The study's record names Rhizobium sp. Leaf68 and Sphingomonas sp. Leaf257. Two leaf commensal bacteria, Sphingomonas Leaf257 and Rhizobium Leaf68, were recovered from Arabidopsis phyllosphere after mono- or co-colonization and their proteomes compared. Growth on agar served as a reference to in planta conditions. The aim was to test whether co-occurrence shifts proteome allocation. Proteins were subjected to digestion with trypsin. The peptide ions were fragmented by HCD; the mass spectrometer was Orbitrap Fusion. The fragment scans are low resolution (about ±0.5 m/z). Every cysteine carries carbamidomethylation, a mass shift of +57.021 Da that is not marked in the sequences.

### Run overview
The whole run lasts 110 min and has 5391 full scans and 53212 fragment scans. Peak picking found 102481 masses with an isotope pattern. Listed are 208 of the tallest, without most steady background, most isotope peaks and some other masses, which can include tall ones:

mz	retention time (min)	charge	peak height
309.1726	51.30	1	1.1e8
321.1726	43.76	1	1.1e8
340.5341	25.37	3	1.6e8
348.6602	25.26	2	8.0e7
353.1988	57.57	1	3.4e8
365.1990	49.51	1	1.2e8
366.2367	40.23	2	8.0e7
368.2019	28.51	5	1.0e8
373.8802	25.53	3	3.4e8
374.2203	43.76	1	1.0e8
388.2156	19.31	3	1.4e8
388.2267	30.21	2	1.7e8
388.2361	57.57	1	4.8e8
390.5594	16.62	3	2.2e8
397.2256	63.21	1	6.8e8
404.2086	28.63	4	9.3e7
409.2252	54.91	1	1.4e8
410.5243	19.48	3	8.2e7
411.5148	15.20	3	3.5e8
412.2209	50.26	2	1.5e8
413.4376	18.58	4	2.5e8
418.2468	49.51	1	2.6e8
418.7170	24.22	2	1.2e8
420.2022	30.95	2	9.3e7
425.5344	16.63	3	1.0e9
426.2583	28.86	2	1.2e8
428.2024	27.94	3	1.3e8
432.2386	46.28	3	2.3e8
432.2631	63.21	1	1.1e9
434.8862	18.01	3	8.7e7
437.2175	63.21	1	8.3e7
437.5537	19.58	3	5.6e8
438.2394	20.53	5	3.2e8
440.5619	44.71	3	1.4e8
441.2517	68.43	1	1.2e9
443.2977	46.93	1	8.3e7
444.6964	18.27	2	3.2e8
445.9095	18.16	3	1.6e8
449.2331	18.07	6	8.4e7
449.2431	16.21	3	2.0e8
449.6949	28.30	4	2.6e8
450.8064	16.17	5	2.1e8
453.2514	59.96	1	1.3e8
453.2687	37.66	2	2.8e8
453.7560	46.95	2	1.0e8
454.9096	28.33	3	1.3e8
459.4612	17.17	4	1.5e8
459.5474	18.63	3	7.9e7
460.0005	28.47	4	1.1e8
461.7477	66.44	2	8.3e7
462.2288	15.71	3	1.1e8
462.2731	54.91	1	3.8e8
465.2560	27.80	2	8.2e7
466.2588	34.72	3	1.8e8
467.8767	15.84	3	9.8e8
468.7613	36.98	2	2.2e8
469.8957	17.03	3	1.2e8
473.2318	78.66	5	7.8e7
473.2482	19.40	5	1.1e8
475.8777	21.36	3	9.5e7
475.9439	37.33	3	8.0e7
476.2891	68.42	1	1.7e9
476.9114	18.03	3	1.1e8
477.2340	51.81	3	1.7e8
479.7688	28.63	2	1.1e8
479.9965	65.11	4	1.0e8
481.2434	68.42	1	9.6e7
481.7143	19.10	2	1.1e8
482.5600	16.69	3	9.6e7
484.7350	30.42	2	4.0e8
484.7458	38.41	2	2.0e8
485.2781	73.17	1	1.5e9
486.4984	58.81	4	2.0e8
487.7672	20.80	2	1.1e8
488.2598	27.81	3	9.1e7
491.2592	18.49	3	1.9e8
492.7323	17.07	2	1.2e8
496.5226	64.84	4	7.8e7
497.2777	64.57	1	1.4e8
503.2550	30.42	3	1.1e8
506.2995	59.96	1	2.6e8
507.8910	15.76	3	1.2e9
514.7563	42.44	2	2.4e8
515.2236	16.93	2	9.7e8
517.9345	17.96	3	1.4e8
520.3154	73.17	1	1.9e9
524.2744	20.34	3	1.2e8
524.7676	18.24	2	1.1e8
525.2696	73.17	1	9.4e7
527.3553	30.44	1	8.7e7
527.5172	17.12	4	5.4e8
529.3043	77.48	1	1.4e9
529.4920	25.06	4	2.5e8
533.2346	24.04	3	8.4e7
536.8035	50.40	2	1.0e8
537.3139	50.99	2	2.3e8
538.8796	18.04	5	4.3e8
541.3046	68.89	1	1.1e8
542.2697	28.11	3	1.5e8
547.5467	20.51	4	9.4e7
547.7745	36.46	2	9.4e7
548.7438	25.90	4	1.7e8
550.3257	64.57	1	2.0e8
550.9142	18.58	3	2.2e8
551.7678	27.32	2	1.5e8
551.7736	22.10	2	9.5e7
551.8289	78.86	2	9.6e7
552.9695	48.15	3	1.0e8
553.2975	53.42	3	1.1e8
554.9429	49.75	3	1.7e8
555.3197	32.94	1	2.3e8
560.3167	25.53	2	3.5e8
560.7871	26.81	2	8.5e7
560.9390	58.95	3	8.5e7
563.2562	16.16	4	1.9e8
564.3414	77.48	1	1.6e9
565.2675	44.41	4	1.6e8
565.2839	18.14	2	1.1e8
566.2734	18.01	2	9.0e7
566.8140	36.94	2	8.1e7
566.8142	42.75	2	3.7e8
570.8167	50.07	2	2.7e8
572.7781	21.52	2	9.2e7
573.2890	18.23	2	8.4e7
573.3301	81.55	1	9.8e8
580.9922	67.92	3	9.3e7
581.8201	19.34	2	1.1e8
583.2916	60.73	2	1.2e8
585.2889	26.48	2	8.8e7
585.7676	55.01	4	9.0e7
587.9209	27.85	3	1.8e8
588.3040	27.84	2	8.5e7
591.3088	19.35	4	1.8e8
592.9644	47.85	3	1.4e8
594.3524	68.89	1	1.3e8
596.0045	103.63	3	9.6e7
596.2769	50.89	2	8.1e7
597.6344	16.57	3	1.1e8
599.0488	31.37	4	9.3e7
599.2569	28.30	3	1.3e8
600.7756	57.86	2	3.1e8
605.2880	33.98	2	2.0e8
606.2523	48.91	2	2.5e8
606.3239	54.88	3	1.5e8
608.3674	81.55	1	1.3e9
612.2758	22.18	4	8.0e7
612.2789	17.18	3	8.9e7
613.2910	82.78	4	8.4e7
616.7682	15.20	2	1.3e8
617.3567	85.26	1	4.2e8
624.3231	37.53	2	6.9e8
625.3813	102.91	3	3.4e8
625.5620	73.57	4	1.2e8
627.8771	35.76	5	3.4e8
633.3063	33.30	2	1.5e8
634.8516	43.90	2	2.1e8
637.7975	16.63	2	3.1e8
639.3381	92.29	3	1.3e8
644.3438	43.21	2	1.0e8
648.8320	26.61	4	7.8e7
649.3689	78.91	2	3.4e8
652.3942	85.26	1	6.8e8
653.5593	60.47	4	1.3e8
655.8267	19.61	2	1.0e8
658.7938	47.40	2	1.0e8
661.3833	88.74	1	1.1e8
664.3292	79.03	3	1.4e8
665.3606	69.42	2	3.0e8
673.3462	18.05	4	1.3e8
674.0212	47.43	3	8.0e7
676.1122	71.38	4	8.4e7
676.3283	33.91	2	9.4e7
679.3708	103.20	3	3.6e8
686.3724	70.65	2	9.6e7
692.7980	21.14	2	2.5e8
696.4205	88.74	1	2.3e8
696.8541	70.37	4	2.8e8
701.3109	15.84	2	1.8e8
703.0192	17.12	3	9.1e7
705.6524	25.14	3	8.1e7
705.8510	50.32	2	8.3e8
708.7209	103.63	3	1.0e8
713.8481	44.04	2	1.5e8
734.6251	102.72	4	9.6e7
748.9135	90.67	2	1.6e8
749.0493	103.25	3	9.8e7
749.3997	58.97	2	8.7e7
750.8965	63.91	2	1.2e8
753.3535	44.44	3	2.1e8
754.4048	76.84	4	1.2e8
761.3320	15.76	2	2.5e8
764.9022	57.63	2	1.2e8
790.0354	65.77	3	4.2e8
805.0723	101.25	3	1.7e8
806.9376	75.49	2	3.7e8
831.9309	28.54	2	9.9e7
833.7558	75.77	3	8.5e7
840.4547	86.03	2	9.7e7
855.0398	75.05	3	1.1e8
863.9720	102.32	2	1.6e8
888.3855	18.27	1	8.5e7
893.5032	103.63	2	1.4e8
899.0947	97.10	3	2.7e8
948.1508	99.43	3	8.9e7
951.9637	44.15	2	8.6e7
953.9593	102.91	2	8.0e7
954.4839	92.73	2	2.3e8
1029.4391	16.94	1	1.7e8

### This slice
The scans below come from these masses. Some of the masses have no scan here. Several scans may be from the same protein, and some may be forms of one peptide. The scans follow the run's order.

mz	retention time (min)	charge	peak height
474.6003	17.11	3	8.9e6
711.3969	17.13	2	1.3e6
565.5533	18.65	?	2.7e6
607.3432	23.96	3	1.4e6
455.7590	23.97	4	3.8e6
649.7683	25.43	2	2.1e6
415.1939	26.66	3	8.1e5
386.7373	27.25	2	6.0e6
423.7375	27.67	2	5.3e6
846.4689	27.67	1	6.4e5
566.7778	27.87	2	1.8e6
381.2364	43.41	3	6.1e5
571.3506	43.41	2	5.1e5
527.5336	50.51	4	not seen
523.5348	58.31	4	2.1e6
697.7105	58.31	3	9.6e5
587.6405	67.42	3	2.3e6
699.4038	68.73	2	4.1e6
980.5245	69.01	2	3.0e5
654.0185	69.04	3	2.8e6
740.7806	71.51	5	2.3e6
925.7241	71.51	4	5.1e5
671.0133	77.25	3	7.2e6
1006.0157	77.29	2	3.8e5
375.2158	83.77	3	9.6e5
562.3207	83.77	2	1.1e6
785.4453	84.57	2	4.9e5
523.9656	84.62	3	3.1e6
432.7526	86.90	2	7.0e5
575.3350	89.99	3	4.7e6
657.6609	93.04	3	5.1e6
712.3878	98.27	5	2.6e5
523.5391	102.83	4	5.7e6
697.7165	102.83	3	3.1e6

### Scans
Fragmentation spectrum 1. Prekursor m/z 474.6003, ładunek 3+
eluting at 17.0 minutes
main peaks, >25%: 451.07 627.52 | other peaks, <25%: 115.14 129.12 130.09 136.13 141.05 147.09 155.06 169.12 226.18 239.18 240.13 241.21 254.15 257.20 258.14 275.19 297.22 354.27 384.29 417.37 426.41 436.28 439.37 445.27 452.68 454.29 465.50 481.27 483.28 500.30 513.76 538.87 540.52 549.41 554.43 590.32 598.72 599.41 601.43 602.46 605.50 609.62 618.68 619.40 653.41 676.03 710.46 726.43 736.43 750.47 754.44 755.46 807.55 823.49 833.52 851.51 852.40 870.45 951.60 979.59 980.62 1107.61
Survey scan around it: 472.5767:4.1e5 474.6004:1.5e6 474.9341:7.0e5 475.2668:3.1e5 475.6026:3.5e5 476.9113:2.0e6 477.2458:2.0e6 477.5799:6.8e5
First choice: APGVARPTATPQQK [firm, 99%]
Peak identities: 129.12 is y1-18; 141.05 is a2; 147.09 is y1; 169.12 is b2; 226.18 is b3; 257.20 is y2-18; 258.14 is y2-17; 275.19 is y2; 297.22 is a4; 451.07 is y13(3+); 483.28 is y4-17; 500.30 is y4; 513.76 is y9(2+); 549.41 is y10(2+); 598.72 is y11(2+); 601.43 is y5; 618.68 is y12-18(2+) or y12-17(2+); 627.52 is y12(2+); 676.03 is y13(2+); 750.47 is b8; 870.45 is y8

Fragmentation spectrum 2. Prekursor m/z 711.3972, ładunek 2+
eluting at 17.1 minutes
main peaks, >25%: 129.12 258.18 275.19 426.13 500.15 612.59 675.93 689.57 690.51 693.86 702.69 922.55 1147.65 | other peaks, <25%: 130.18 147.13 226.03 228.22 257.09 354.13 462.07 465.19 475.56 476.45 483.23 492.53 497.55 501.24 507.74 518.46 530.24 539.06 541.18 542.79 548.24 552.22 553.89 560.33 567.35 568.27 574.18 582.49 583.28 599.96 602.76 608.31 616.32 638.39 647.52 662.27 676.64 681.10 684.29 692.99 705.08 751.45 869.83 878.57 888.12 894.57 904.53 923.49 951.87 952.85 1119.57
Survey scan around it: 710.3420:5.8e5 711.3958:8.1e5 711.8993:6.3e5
The same neutral mass as scan 1, in a different charge state and at about the same time. Shared peaks include scan 1's b3, y1, y2, y4 and y13(2+).
First choice: APGVARPTATPQQK [good, 90%]
Peak identities: 129.12 is y1-18; 147.13 is y1; 226.03 is b3; 257.09 is y2-18; 258.18 is y2-17; 275.19 is y2; 483.23 is y4-17; 500.15 is y4; 501.24 is y4 iso1; 552.22 is b6; 675.93 is y13(2+); 702.69 is precursor-18(2+); 894.57 is a10; 904.53 is b10-18; 922.55 is b10; 923.49 is b10 iso1; 1147.65 is b12

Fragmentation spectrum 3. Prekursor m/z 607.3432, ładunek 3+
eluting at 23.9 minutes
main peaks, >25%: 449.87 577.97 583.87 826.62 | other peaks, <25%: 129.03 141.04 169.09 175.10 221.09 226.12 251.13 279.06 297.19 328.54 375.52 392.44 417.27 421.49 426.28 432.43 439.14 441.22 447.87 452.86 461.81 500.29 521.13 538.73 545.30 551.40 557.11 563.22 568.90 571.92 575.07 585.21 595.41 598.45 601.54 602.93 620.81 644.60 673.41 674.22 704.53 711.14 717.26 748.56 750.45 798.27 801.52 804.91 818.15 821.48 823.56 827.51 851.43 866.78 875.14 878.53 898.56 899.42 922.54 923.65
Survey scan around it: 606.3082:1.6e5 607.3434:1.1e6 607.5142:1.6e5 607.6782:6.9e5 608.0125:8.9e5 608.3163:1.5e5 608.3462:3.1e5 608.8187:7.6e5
Compared with scan 2, this peptide measures about 398.23 Da heavier. Shared peaks include that scan's b3 and b10. Shifted by that mass, divided by the ion's charge: scan 2's y1 to 545.30 (y4 here), y2 to 673.41 (y5 here), y4 to 898.56 (y7 here), y13(2+) to 875.14 (y16(2+) here).
First choice: APGVARPTATPQQKLER [firm, 99%]
Peak identities: 141.04 is a2; 169.09 is b2; 175.10 is y1; 226.12 is b3; 417.27 is y3; 449.87 is y7(2+); 461.81 is b10(2+); 500.29 is y8(2+); 545.30 is y4; 583.87 is y16(3+); 601.54 is precursor-18(3+); 673.41 is y5; 748.56 is y13(2+); 750.45 is b8; 801.52 is y6; 821.48 is b9; 823.56 is b16(2+); 826.62 is y15(2+); 875.14 is y16(2+); 898.56 is y7; 899.42 is y7 iso1; 922.54 is b10; 923.65 is b10 iso1

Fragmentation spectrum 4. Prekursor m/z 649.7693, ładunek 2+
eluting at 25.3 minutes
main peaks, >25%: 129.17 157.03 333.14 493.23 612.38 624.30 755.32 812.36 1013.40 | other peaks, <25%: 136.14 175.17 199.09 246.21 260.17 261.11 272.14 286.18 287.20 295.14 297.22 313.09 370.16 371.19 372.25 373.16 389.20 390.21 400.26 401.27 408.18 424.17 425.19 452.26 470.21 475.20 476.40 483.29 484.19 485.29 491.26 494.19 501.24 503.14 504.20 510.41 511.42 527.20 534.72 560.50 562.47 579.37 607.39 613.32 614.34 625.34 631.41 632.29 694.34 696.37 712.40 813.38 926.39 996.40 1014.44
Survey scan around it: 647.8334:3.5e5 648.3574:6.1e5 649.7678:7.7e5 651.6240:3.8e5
First choice: GVESNGMMCSAR [firm, 99%]
Peak identities: 129.17 is a2; 157.03 is b2; 175.17 is y1; 246.21 is y2; 286.18 is b3; 333.14 is y3; 373.16 is b4; 470.21 is b5-17; 475.20 is y4-18; 493.23 is y4; 494.19 is y4 iso1; 527.20 is b6-17; 612.38 is y11-18(2+); 624.30 is y5; 625.34 is y5 iso1; 755.32 is y6; 812.36 is y7; 813.38 is y7 iso1; 926.39 is y8; 996.40 is y9-17; 1013.40 is y9; 1014.44 is y9 iso1

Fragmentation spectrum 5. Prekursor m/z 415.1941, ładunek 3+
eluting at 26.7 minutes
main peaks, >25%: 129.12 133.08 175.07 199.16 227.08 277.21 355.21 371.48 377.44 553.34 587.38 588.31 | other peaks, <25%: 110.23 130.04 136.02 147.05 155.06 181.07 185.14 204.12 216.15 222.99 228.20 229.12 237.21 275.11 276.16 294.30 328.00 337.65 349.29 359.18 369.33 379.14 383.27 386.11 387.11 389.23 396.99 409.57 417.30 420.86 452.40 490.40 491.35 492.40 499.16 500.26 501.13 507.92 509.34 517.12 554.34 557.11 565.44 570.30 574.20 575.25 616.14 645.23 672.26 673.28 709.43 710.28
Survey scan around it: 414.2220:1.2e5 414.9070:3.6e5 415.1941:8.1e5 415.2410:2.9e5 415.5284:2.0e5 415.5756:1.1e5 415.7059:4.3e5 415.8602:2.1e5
First choice: QDCMGVHGIAR [good, 95%]
Peak identities: 110.23 is H immonium; 175.07 is y1; 216.15 is a2; 277.21 is y5(2+); 355.21 is y7(2+); 359.18 is y3; 386.11 is b3-18; 420.86 is y8(2+); 553.34 is y5; 554.34 is y5 iso1; 709.43 is y7; 710.28 is y7 iso1

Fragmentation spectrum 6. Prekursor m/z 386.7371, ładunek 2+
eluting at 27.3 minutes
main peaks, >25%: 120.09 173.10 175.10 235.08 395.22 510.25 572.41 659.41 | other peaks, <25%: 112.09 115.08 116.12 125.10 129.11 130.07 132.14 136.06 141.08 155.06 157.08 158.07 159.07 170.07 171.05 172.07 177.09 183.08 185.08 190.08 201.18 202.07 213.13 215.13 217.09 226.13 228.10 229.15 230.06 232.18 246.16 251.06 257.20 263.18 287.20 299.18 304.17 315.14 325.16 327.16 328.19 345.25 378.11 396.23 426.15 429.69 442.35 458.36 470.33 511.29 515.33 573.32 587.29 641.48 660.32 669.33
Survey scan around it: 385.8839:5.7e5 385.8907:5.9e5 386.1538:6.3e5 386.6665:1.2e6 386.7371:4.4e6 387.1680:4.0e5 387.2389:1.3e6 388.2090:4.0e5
First choice: LSGGLVAR [firm, 99%]
Peak identities: 157.08 is y1-18; 158.07 is y1-17; 173.10 is a2; 175.10 is y1; 183.08 is b2-18; 201.18 is b2; 228.10 is y2-18; 246.16 is y2; 315.14 is b4; 327.16 is y3-18; 328.19 is y3-17; 345.25 is y3; 458.36 is y4; 515.33 is y5; 572.41 is y6; 573.32 is y6 iso1; 659.41 is y7; 660.32 is y7 iso1

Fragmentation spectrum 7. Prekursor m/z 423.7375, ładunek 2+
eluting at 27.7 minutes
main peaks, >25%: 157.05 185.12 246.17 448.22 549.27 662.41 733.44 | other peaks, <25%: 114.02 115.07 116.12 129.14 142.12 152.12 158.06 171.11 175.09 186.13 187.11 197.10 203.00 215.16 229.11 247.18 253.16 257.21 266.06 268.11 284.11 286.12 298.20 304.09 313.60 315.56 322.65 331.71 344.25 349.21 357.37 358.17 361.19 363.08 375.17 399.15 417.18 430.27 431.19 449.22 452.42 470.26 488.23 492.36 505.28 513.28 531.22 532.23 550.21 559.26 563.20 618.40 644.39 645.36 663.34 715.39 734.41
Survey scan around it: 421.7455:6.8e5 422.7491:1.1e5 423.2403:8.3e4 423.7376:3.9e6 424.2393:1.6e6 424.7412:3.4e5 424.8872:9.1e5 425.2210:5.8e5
First choice: LALTSDAR [firm, 99%]
Peak identities: 157.05 is a2; 175.09 is y1; 185.12 is b2; 229.11 is y2-17; 246.17 is y2; 298.20 is b3; 361.19 is y3; 399.15 is b4; 431.19 is y4-17; 448.22 is y4; 449.22 is y4 iso1; 531.22 is y5-18; 549.27 is y5; 550.21 is y5 iso1; 662.41 is y6; 663.34 is y6 iso1; 715.39 is y7-18; 733.44 is y7; 734.41 is y7 iso1

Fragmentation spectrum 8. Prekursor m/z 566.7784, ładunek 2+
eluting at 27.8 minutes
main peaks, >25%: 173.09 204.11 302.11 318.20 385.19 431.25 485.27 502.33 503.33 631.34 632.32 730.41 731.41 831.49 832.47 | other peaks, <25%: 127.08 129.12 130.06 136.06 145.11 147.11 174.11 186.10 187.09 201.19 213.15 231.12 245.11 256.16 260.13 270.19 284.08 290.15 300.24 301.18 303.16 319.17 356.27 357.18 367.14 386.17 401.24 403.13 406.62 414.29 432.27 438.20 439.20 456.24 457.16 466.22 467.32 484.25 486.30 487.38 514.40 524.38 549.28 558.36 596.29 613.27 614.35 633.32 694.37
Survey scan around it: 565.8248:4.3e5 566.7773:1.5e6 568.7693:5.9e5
First choice: DGETVEALNGK [firm, 99%]
Peak identities: 129.12 is y1-18; 145.11 is a2; 147.11 is y1; 173.09 is b2; 186.10 is y2-18; 187.09 is y2-17; 204.11 is y2; 284.08 is b3-18; 301.18 is y3-17; 302.11 is b3; 318.20 is y3; 385.19 is b4-18; 386.17 is b4-18 iso1; 403.13 is b4; 414.29 is y4-17; 431.25 is y4; 484.25 is b5-18; 485.27 is y5-17; 502.33 is y5; 613.27 is b6-18; 614.35 is y6-17; 631.34 is y6; 632.32 is y6 iso1; 730.41 is y7; 831.49 is y8

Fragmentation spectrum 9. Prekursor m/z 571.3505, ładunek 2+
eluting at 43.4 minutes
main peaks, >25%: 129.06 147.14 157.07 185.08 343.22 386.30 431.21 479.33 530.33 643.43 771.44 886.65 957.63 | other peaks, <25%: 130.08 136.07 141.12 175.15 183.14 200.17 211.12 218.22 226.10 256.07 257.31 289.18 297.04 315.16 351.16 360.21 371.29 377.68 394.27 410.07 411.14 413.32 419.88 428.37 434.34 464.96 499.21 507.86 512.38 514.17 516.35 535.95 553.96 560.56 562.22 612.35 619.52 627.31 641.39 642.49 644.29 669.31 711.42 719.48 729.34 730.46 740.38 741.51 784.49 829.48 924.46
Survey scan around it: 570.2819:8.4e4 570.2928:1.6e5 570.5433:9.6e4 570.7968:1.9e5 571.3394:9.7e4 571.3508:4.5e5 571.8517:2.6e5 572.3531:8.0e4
First choice: AIADKIVAAAAK [firm, 99%]
Peak identities: 129.06 is y1-18; 147.14 is y1; 157.07 is a2; 185.08 is b2; 200.17 is y2-18; 218.22 is y2; 256.07 is b3; 289.18 is y3; 343.22 is a4 or y4-17; 360.21 is y4; 371.29 is b4; 386.30 is y8(2+); 413.32 is y5-18; 431.21 is y5; 479.33 is y10(2+); 499.21 is b5; 530.33 is y6; 535.95 is y11(2+); 562.22 is precursor-18(2+); 612.35 is b6; 643.43 is y7; 644.29 is y7 iso1; 711.42 is b7; 771.44 is y8; 886.65 is y9; 924.46 is b10; 957.63 is y10

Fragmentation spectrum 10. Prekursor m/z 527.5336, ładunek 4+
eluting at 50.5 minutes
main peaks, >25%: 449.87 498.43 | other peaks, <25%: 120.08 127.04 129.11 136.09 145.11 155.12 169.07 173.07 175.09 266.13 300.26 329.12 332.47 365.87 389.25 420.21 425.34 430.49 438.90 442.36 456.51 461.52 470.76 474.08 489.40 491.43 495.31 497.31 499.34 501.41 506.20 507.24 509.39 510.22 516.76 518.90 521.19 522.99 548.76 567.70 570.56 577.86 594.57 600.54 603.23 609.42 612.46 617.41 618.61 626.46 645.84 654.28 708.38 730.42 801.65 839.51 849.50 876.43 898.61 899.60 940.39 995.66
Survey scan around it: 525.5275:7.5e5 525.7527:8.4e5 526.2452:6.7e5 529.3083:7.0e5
First choice: ATGFM(ox)RPAYTPPALQSVKR [firm, 99%]
Peak identities: 120.08 is F immonium; 136.09 is Y immonium; 145.11 is a2; 155.12 is b2-18; 173.07 is b2; 175.09 is y1; 449.87 is y8(2+); 489.40 is y4; 498.43 is y9(2+); 548.76 is y10(2+); 617.41 is y5; 730.42 is y6; 801.65 is y7; 898.61 is y8; 899.60 is y8 iso1; 995.66 is y9

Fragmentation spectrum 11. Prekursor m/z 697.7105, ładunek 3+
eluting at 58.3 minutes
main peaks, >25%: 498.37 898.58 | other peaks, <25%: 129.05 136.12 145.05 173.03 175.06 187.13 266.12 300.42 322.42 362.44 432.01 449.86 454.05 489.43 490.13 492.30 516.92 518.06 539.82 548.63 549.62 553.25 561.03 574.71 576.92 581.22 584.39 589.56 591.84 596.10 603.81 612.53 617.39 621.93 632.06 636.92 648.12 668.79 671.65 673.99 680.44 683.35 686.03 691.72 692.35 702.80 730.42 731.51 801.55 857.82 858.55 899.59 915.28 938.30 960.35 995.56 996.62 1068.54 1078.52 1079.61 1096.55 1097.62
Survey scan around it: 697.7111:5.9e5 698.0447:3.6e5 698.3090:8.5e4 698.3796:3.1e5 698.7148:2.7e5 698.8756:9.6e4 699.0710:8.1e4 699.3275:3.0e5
Against scan 10, the neutral mass is about 16.00 Da lighter. The peaks in common include that scan's b2, y1, y5, y6, y7, y8 and y8(2+).
First choice: ATGFMRPAYTPPALQSVKR [firm, 99%]
Peak identities: 136.12 is Y immonium; 145.05 is a2; 173.03 is b2; 175.06 is y1; 449.86 is y8(2+); 498.37 is b9(2+) or y9(2+); 617.39 is y5; 673.99 is y18(3+); 730.42 is y6; 801.55 is y7; 898.58 is y8; 899.59 is y8 iso1; 960.35 is y17(2+); 995.56 is y9 or b9; 1096.55 is b10 or y10

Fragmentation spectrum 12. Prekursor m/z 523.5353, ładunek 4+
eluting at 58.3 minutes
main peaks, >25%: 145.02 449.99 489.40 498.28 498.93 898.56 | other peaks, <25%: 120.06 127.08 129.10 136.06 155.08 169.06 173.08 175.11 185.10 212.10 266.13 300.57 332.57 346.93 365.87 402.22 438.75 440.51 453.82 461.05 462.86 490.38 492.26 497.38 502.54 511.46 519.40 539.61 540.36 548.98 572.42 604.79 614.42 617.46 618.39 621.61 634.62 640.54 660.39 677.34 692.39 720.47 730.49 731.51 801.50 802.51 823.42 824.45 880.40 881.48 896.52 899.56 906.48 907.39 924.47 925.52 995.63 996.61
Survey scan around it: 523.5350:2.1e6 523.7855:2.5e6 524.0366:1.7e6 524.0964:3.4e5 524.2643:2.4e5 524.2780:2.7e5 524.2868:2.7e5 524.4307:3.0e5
The same neutral mass as scan 11, at another charge and at about the same time. The peaks in common include scan 11's b2, y1, y5, y6, y7, y8 and y8(2+).
First choice: ATGFMRPAYTPPALQSVKR [firm, 98%]
Peak identities: 120.06 is F immonium; 136.06 is Y immonium; 155.08 is b2-18; 173.08 is b2; 175.11 is y1; 212.10 is b3-18; 332.57 is y9(3+) or b6(2+); 402.22 is y3; 449.99 is y8(2+); 489.40 is y4 or b9-18(2+); 498.28 is y9(2+) or b9(2+); 617.46 is y5; 618.39 is y5 iso1; 640.54 is y17(3+); 730.49 is y6; 731.51 is y6 iso1; 801.50 is y7; 802.51 is y7 iso1; 898.56 is y8; 899.56 is y8 iso1; 995.63 is y9; 996.61 is y9 iso1

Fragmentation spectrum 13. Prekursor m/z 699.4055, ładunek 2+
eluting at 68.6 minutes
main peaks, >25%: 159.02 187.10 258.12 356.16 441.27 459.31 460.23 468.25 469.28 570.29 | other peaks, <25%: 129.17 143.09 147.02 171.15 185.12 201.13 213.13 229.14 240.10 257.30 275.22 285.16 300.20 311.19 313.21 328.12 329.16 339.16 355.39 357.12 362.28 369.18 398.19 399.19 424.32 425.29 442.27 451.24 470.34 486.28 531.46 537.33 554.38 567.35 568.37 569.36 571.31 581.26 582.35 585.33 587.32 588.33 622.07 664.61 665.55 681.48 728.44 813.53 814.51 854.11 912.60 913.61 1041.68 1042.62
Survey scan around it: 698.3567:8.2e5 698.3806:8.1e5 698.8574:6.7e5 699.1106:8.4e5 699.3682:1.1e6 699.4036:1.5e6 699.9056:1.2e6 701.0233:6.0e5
First choice: SVAVEVLLQPSQK [firm, 99%]
Peak identities: 147.02 is y1; 159.02 is a2; 187.10 is b2; 240.10 is b3-18; 258.12 is b3; 275.22 is y2; 339.16 is b4-18; 362.28 is y3; 441.27 is y4-18; 459.31 is y4; 460.23 is y4 iso1; 468.25 is b5-18; 486.28 is b5; 567.35 is b6-18; 568.37 is b6-18 iso1; 569.36 is y5-18; 570.29 is y5-17; 571.31 is y5-17 iso1; 585.33 is b6; 587.32 is y5; 588.33 is y5 iso1; 813.53 is y7; 912.60 is y8; 1041.68 is y9

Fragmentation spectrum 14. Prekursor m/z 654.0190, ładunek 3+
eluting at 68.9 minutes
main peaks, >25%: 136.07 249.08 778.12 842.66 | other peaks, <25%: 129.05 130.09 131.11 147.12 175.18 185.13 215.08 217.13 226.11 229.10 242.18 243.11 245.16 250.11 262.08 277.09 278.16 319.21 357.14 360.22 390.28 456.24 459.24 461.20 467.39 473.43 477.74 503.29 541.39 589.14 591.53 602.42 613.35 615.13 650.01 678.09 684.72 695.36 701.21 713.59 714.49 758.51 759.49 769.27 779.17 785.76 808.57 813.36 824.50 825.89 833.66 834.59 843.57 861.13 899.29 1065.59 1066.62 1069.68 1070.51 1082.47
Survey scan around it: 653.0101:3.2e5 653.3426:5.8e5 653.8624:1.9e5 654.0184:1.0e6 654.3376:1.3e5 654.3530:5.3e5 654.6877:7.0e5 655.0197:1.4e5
First choice: YLEEAERPTLGVVLAGDK [firm, 99%]
Peak identities: 129.05 is y1-18; 136.07 is Y immonium; 147.12 is y1; 245.16 is y2-17; 249.08 is a2; 262.08 is y2; 277.09 is b2; 319.21 is y3; 390.28 is y4; 503.29 is y5; 602.42 is y6; 613.35 is y12(2+); 678.09 is y13(2+); 713.59 is y14(2+); 758.51 is y8; 778.12 is y15(2+); 833.66 is y16-18(2+); 842.66 is y16(2+); 899.29 is y17(2+); 1069.68 is y11; 1070.51 is y11 iso1

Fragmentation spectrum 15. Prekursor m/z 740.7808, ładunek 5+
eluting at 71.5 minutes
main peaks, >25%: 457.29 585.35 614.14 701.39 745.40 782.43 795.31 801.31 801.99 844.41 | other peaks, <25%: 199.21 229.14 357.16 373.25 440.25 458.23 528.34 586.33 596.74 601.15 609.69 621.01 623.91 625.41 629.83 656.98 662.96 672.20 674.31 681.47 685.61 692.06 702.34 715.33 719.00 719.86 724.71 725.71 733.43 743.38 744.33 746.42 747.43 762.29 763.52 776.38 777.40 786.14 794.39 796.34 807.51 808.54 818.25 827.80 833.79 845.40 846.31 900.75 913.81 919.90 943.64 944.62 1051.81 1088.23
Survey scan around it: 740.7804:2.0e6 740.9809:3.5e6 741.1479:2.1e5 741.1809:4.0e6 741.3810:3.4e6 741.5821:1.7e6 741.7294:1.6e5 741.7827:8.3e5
First choice: ILSAERHPQADKLQVLSVDAGDGPMQVVCGAPNAR [firm, 99%]
Peak identities: 199.21 is a2; 373.25 is y7(2+); 440.25 is y4-17; 457.29 is y4; 458.23 is y4 iso1; 528.34 is y5; 585.35 is y6; 586.33 is y6 iso1; 701.39 is b19(3+); 745.40 is y7; 746.42 is y7 iso1; 782.43 is b22(3+); 794.39 is b14(2+); 801.31 is b23(3+); 807.51 is b7; 808.54 is b7 iso1; 833.79 is b24(3+); 844.41 is y8; 845.40 is y8 iso1; 900.75 is b16(2+); 919.90 is b26(3+); 943.64 is y9; 944.62 is y9 iso1

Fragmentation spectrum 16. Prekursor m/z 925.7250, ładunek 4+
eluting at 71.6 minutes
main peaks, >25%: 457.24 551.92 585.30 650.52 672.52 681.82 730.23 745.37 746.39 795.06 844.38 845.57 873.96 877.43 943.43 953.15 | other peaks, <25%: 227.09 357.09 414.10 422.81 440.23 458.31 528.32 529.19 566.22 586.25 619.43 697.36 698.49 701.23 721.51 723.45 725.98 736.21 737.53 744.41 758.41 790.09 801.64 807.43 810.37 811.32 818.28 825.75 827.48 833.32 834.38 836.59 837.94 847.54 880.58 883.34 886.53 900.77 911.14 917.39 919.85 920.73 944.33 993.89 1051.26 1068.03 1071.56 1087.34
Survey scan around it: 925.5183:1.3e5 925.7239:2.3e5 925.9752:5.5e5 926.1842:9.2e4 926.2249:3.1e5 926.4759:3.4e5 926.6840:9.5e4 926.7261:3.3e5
The same neutral mass as scan 15, at another charge and at about the same time. Recurring here: scan 15's b7, b16(2+), y4, y5, y6, y7, y8 and y9.
First choice: ILSAERHPQADKLQVLSVDAGDGPMQVVCGAPNAR [firm, 99%]
Peak identities: 227.09 is b2; 422.81 is y8(2+); 440.23 is y4-17; 457.24 is y4; 458.31 is y4 iso1; 528.32 is y5; 585.30 is y6; 650.52 is y12(2+); 745.37 is y7; 746.39 is y7 iso1; 807.43 is b7; 844.38 is y8; 845.57 is y8 iso1; 877.43 is b25(3+); 900.77 is b16(2+); 943.43 is y9; 944.33 is y9 iso1; 953.15 is b27(3+); 993.89 is b18(2+); 1051.26 is b19(2+); 1071.56 is y10

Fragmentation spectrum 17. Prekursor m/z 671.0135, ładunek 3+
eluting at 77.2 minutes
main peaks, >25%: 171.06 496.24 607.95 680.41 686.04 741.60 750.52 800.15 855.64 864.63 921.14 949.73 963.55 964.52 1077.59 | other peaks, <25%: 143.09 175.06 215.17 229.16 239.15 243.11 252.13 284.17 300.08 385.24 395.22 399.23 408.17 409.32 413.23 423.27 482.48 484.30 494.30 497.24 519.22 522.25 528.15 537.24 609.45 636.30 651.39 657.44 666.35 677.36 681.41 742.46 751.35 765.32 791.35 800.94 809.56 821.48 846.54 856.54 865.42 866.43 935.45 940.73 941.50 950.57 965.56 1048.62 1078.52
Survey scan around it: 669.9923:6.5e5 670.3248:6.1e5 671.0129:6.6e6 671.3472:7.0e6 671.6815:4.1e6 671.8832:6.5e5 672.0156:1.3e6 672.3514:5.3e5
First choice: IGLEVEGVHNPGEALSSFR [firm, 99%]
Peak identities: 143.09 is a2 or b3(2+); 171.06 is b2; 175.06 is y1; 284.17 is b3; 385.24 is a4; 395.22 is b4-18; 413.23 is b4; 482.48 is y9(2+); 484.30 is a5; 494.30 is b5-18; 496.24 is y4; 497.24 is y4 iso1; 607.95 is y11(2+); 609.45 is y5; 657.44 is y12(2+) or b13-18(2+); 666.35 is b13(2+); 680.41 is y6; 681.41 is y6 iso1; 686.04 is y13(2+); 741.60 is y14-18(2+); 750.52 is y14(2+); 800.15 is y15(2+); 809.56 is y7; 855.64 is y16-18(2+); 864.63 is y16(2+); 866.43 is y8; 921.14 is y17(2+); 940.73 is y18-18(2+); 949.73 is y18(2+); 963.55 is y9; 964.52 is y9 iso1; 1048.62 is b10; 1077.59 is y10; 1078.52 is y10 iso1

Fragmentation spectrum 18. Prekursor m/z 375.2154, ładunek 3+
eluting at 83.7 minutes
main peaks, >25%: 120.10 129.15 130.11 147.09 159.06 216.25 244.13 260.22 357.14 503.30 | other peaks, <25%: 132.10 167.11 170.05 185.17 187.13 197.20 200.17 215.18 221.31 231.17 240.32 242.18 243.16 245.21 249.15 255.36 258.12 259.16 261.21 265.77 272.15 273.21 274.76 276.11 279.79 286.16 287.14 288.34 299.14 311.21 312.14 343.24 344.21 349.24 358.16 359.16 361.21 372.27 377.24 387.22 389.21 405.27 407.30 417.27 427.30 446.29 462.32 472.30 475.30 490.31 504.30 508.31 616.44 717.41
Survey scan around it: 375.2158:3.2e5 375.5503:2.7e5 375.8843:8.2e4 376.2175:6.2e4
First choice: MKFTLGWLK [firm, 99%]
Peak identities: 120.10 is F immonium; 129.15 is y1-18; 147.09 is y1; 159.06 is W immonium; 242.18 is b2-18 or y2-18; 260.22 is y2; 311.21 is b5(2+); 359.16 is y6(2+); 389.21 is b3-18; 407.30 is b3; 446.29 is y3; 490.31 is b4-18; 503.30 is y4; 504.30 is y4 iso1; 508.31 is b4; 616.44 is y5; 717.41 is y6

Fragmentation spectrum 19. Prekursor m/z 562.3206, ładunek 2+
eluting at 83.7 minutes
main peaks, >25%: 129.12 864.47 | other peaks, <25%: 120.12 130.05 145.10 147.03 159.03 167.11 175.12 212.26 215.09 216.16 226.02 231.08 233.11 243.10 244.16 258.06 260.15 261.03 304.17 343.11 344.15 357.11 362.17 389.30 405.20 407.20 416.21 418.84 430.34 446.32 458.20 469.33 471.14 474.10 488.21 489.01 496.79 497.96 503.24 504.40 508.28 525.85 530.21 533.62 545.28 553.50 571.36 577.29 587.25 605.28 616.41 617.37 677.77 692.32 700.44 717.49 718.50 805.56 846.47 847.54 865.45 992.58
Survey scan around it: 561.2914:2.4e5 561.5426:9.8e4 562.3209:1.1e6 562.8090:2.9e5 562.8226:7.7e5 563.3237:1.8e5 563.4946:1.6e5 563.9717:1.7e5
Same neutral mass as scan 18, at another charge and at about the same time. Shared peaks include scan 18's b3, b4, y1, y3, y4, y5 and y6.
First choice: MKFTLGWLK [firm, 99%]
Peak identities: 120.12 is F immonium; 129.12 is y1-18; 147.03 is y1; 159.03 is W immonium; 260.15 is b2 or y2; 389.30 is b3-18; 407.20 is b3; 446.32 is y3; 496.79 is y8(2+); 503.24 is y4; 504.40 is y4 iso1; 508.28 is b4; 616.41 is y5; 617.37 is y5 iso1; 700.44 is y6-17; 717.49 is y6; 718.50 is y6 iso1; 864.47 is y7; 865.45 is y7 iso1; 992.58 is y8

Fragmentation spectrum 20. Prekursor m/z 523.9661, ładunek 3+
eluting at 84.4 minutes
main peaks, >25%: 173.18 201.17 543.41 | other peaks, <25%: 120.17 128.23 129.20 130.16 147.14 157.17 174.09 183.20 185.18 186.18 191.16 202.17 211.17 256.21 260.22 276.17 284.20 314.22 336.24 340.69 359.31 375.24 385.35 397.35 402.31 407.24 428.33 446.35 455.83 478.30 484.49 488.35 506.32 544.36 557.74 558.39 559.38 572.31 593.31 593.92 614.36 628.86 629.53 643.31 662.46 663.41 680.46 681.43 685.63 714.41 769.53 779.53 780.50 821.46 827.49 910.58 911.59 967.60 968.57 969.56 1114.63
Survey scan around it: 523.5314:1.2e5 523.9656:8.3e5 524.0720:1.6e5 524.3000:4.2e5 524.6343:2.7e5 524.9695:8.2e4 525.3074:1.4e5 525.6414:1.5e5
First choice: TVLAAFGMVHPSVLK [firm, 99%]
Peak identities: 120.17 is F immonium; 129.20 is y1-18; 147.14 is y1; 173.18 is a2; 183.20 is b2-18; 201.17 is b2; 260.22 is y2; 314.22 is b3; 359.31 is y3; 385.35 is b4; 446.35 is y4; 455.83 is y8(2+); 484.49 is y9(2+); 543.41 is y5; 544.36 is y5 iso1; 557.74 is y10(2+); 593.31 is y11(2+); 628.86 is y12(2+); 662.46 is y6-18; 680.46 is y6; 681.43 is y6 iso1; 685.63 is y13(2+); 779.53 is y7; 780.50 is y7 iso1; 910.58 is y8; 911.59 is y8 iso1; 967.60 is y9; 968.57 is y9 iso1; 1114.63 is y10

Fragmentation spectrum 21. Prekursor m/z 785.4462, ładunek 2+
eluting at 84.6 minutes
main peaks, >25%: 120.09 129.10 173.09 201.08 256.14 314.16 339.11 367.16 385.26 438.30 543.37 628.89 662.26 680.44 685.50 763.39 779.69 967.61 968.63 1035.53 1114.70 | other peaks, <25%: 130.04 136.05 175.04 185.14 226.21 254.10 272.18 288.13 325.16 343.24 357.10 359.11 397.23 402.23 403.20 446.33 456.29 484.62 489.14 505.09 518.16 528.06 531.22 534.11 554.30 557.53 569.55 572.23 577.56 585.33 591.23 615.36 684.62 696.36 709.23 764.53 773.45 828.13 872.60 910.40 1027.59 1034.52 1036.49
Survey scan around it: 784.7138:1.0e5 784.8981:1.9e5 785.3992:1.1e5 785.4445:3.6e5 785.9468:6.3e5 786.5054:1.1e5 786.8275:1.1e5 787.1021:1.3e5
Same neutral mass as scan 20, in a different charge state and at about the same time. The peaks in common include scan 20's y5, y6, y7, y8, y9, y10, y12(2+) and y13(2+).
First choice: TVLAAFGMVHPSVLK [firm, 99%]
Peak identities: 120.09 is F immonium; 129.10 is y1-18; 173.09 is a2; 201.08 is b2; 314.16 is b3; 359.11 is y3; 367.16 is b4-18; 385.26 is b4; 438.30 is b5-18; 446.33 is y4; 456.29 is b5; 543.37 is y5; 585.33 is b6-18; 628.89 is y12(2+); 680.44 is y6; 685.50 is y13(2+); 773.45 is b8-18; 779.69 is y7; 872.60 is b9-18; 910.40 is y8; 967.61 is y9; 968.63 is y9 iso1; 1027.59 is b10; 1114.70 is y10

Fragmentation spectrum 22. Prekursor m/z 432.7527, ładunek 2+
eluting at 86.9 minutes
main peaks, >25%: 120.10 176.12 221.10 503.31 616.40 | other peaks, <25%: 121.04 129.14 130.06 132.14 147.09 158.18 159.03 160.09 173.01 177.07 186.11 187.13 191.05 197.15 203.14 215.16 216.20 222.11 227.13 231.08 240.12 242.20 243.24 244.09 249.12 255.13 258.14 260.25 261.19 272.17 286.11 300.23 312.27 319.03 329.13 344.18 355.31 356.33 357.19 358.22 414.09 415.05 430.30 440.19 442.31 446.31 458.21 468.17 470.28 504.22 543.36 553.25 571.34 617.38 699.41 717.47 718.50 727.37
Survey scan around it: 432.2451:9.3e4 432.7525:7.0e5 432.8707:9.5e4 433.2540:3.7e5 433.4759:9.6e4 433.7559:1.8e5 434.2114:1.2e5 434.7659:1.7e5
Compared with scan 18, this peptide measures about 259.13 Da lighter. Recurring here: scan 18's y1, y2, y3, y4, y5 and y6. Moved by the same mass: that scan's b4 to 249.12 (b2 here).
First choice: FTLGWLK [firm, 98%]
Peak identities: 129.14 is y1-18; 147.09 is y1; 159.03 is W immonium; 221.10 is a2; 231.08 is b2-18; 242.20 is y2-18; 249.12 is b2; 260.25 is y2; 446.31 is y3; 503.31 is y4; 504.22 is y4 iso1; 616.40 is y5; 617.38 is y5 iso1; 717.47 is y6

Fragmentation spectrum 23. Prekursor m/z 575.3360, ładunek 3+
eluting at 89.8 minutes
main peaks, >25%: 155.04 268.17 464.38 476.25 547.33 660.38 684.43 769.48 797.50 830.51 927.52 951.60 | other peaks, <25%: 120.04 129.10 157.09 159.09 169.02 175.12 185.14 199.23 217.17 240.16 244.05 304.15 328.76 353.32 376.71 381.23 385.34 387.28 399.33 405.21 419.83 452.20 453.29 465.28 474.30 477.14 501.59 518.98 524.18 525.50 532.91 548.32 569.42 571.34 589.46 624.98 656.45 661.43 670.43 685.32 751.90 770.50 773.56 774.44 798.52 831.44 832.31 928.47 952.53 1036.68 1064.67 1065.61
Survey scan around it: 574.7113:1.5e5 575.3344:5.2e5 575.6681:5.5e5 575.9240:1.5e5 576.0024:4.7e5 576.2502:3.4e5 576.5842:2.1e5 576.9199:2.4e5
First choice: VMRPSLLPGLLAATER [firm, 99%]
Peak identities: 157.09 is y1-18; 175.12 is y1; 304.15 is y2; 399.33 is b7(2+); 405.21 is y3; 464.38 is y9(2+); 476.25 is y4; 477.14 is y4 iso1; 532.91 is b10(2+); 547.33 is y5; 548.32 is y5 iso1; 571.34 is b5; 589.46 is b11(2+); 624.98 is b12(2+); 656.45 is a6; 660.38 is y6; 661.43 is y6 iso1; 684.43 is b6; 685.32 is b6 iso1; 769.48 is a7; 773.56 is y7; 774.44 is y7 iso1; 797.50 is b7; 798.52 is b7 iso1; 830.51 is y8; 831.44 is y8 iso1; 927.52 is y9; 928.47 is y9 iso1; 951.60 is b9; 952.53 is b9 iso1; 1064.67 is b10; 1065.61 is b10 iso1

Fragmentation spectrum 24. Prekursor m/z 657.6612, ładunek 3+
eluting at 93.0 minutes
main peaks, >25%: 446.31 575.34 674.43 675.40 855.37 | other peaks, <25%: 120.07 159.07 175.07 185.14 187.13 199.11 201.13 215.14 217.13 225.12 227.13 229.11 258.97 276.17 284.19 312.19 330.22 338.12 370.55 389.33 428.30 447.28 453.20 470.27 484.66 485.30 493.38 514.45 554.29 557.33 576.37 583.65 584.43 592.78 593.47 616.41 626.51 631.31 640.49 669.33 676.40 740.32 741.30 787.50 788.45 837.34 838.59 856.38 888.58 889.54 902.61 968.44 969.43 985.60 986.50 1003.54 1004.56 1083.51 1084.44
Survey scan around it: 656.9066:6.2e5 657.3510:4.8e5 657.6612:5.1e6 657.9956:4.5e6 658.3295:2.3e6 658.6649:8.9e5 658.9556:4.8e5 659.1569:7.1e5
First choice: SHLDTDADLDTIVEGLTR [firm, 99%]
Peak identities: 175.07 is y1; 225.12 is b2; 227.13 is b4(2+); 276.17 is y2; 338.12 is b3; 389.33 is y3; 446.31 is y4; 447.28 is y4 iso1; 453.20 is b4; 484.66 is b9(2+); 554.29 is b5; 557.33 is y5-18; 575.34 is y5; 576.37 is y5 iso1; 592.78 is b11(2+); 616.41 is y11(2+); 669.33 is b6; 674.43 is y6; 675.40 is y6 iso1; 740.32 is b7; 741.30 is b7 iso1; 787.50 is y7; 788.45 is y7 iso1; 837.34 is b8-18; 855.37 is b8; 856.38 is b8 iso1; 888.58 is y8; 889.54 is y8 iso1; 968.44 is b9; 969.43 is b9 iso1; 985.60 is y9-18; 1003.54 is y9; 1004.56 is y9 iso1; 1083.51 is b10

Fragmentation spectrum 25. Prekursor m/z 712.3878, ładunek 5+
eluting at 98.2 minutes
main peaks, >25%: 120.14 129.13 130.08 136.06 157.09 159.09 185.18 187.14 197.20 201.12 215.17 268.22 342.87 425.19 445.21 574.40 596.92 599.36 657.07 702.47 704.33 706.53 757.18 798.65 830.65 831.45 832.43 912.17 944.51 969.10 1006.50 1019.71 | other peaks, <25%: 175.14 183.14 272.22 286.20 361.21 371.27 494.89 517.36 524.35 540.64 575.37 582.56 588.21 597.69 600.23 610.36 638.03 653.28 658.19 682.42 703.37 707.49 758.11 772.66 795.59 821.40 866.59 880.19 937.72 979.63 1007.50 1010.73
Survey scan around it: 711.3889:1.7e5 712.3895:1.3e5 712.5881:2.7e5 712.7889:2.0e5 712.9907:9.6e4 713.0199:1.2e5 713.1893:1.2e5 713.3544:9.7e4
First choice: LTAIGQKPISALVDITNYM(ox)TVDLGRPLHVYDK [firm, 99%]
Peak identities: 129.13 is y1-18; 136.06 is Y immonium; 187.14 is a2; 215.17 is b2; 286.20 is b3; 371.27 is a4; 425.19 is y3; 524.35 is y4; 599.36 is y10(2+); 657.07 is y11(2+); 704.33 is b14(2+); 706.53 is y12(2+); 830.65 is y14(2+); 912.17 is y15(2+); 969.10 is y16(2+); 1019.71 is y17(2+)

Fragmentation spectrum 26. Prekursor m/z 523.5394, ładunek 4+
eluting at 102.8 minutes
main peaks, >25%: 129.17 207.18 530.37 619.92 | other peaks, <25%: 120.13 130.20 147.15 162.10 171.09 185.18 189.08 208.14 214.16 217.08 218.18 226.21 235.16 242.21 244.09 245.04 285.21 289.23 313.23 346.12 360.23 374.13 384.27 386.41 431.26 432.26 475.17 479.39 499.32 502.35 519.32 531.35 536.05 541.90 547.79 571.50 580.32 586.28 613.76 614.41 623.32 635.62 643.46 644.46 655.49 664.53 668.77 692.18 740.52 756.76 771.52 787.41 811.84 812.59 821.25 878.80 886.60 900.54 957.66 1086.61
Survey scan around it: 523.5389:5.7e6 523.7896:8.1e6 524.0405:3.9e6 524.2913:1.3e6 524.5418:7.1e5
Compared with scan 9, the neutral mass is about 949.44 Da heavier. The peaks in common include that scan's y5, y6, y7, y8, y9, y10, y10(2+) and y11(2+).
First choice: SFTDEELKAIADKIVAAAAK [firm, 99%]
Peak identities: 120.13 is F immonium; 129.17 is y1-18; 147.15 is y1; 207.18 is a2; 217.08 is b2-18; 235.16 is b2; 289.23 is y3; 360.23 is y4; 431.26 is y5; 432.26 is y5 iso1; 479.39 is y10(2+); 530.37 is y6; 531.35 is y6 iso1; 536.05 is y11(2+); 541.90 is y16-18(3+); 571.50 is y12(2+); 580.32 is b5; 586.28 is y17(3+); 619.92 is y18(3+); 635.62 is y13(2+); 643.46 is y7; 644.46 is y7 iso1; 692.18 is y14(2+); 771.52 is y8; 821.25 is y16(2+); 886.60 is y9; 957.66 is y10

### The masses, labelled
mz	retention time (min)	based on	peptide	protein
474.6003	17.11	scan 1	APGVARPTATPQQK	pheT
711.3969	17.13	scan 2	APGVARPTATPQQK	pheT
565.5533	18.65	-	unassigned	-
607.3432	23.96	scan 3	APGVARPTATPQQKLER	pheT
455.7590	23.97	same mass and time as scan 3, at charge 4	APGVARPTATPQQKLER	pheT
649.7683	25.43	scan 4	GVESNGMMCSAR	pheT
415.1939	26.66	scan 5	QDCMGVHGIAR	pheT
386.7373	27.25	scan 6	LSGGLVAR	pheT
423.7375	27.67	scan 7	LALTSDAR	pheT
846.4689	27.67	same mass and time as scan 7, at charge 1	LALTSDAR	pheT
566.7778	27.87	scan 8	DGETVEALNGK	a variant or close relative of pheT
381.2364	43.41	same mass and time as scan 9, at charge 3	AIADKIVAAAAK	pheT
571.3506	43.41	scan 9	AIADKIVAAAAK	pheT
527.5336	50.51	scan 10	ATGFM(ox)RPAYTPPALQSVKR	pheT
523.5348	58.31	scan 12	ATGFMRPAYTPPALQSVKR	pheT
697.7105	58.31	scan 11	ATGFMRPAYTPPALQSVKR	pheT
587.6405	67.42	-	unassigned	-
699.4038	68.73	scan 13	SVAVEVLLQPSQK	pheT
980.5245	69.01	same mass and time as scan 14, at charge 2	YLEEAERPTLGVVLAGDK	pheT
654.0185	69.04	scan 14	YLEEAERPTLGVVLAGDK	pheT
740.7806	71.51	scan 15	ILSAERHPQADKLQVLSVDAGDGPMQVVCGAPNAR	pheT
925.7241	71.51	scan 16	ILSAERHPQADKLQVLSVDAGDGPMQVVCGAPNAR	pheT
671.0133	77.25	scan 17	IGLEVEGVHNPGEALSSFR	a variant or close relative of pheT
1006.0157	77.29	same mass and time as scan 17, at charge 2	IGLEVEGVHNPGEALSSFR	a variant or close relative of pheT
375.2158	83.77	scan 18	MKFTLGWLK	pheT
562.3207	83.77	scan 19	MKFTLGWLK	pheT
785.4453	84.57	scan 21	TVLAAFGMVHPSVLK	pheT
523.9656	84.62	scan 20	TVLAAFGMVHPSVLK	pheT
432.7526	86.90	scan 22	FTLGWLK	pheT
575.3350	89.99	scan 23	VMRPSLLPGLLAATER	pheT
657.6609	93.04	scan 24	SHLDTDADLDTIVEGLTR	a variant or close relative of pheT
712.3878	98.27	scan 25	LTAIGQKPISALVDITNYM(ox)TVDLGRPLHVYDK	pheT
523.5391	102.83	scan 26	SFTDEELKAIADKIVAAAAK	pheT
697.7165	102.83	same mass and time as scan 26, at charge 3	SFTDEELKAIADKIVAAAAK	pheT

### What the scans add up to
- Scans 1, 2, 3, 4, 5, 6, 7, 8, 9, 10, 11, 12, 13, 14, 15, 16, 17, 18, 19, 20, 21, 22, 23, 24, 25 and 26: 20 peptides of Phenylalanine--tRNA ligase beta subunit (pheT, A0A7Y7QV08, Sphingomonas sanguinis) or of its close relatives.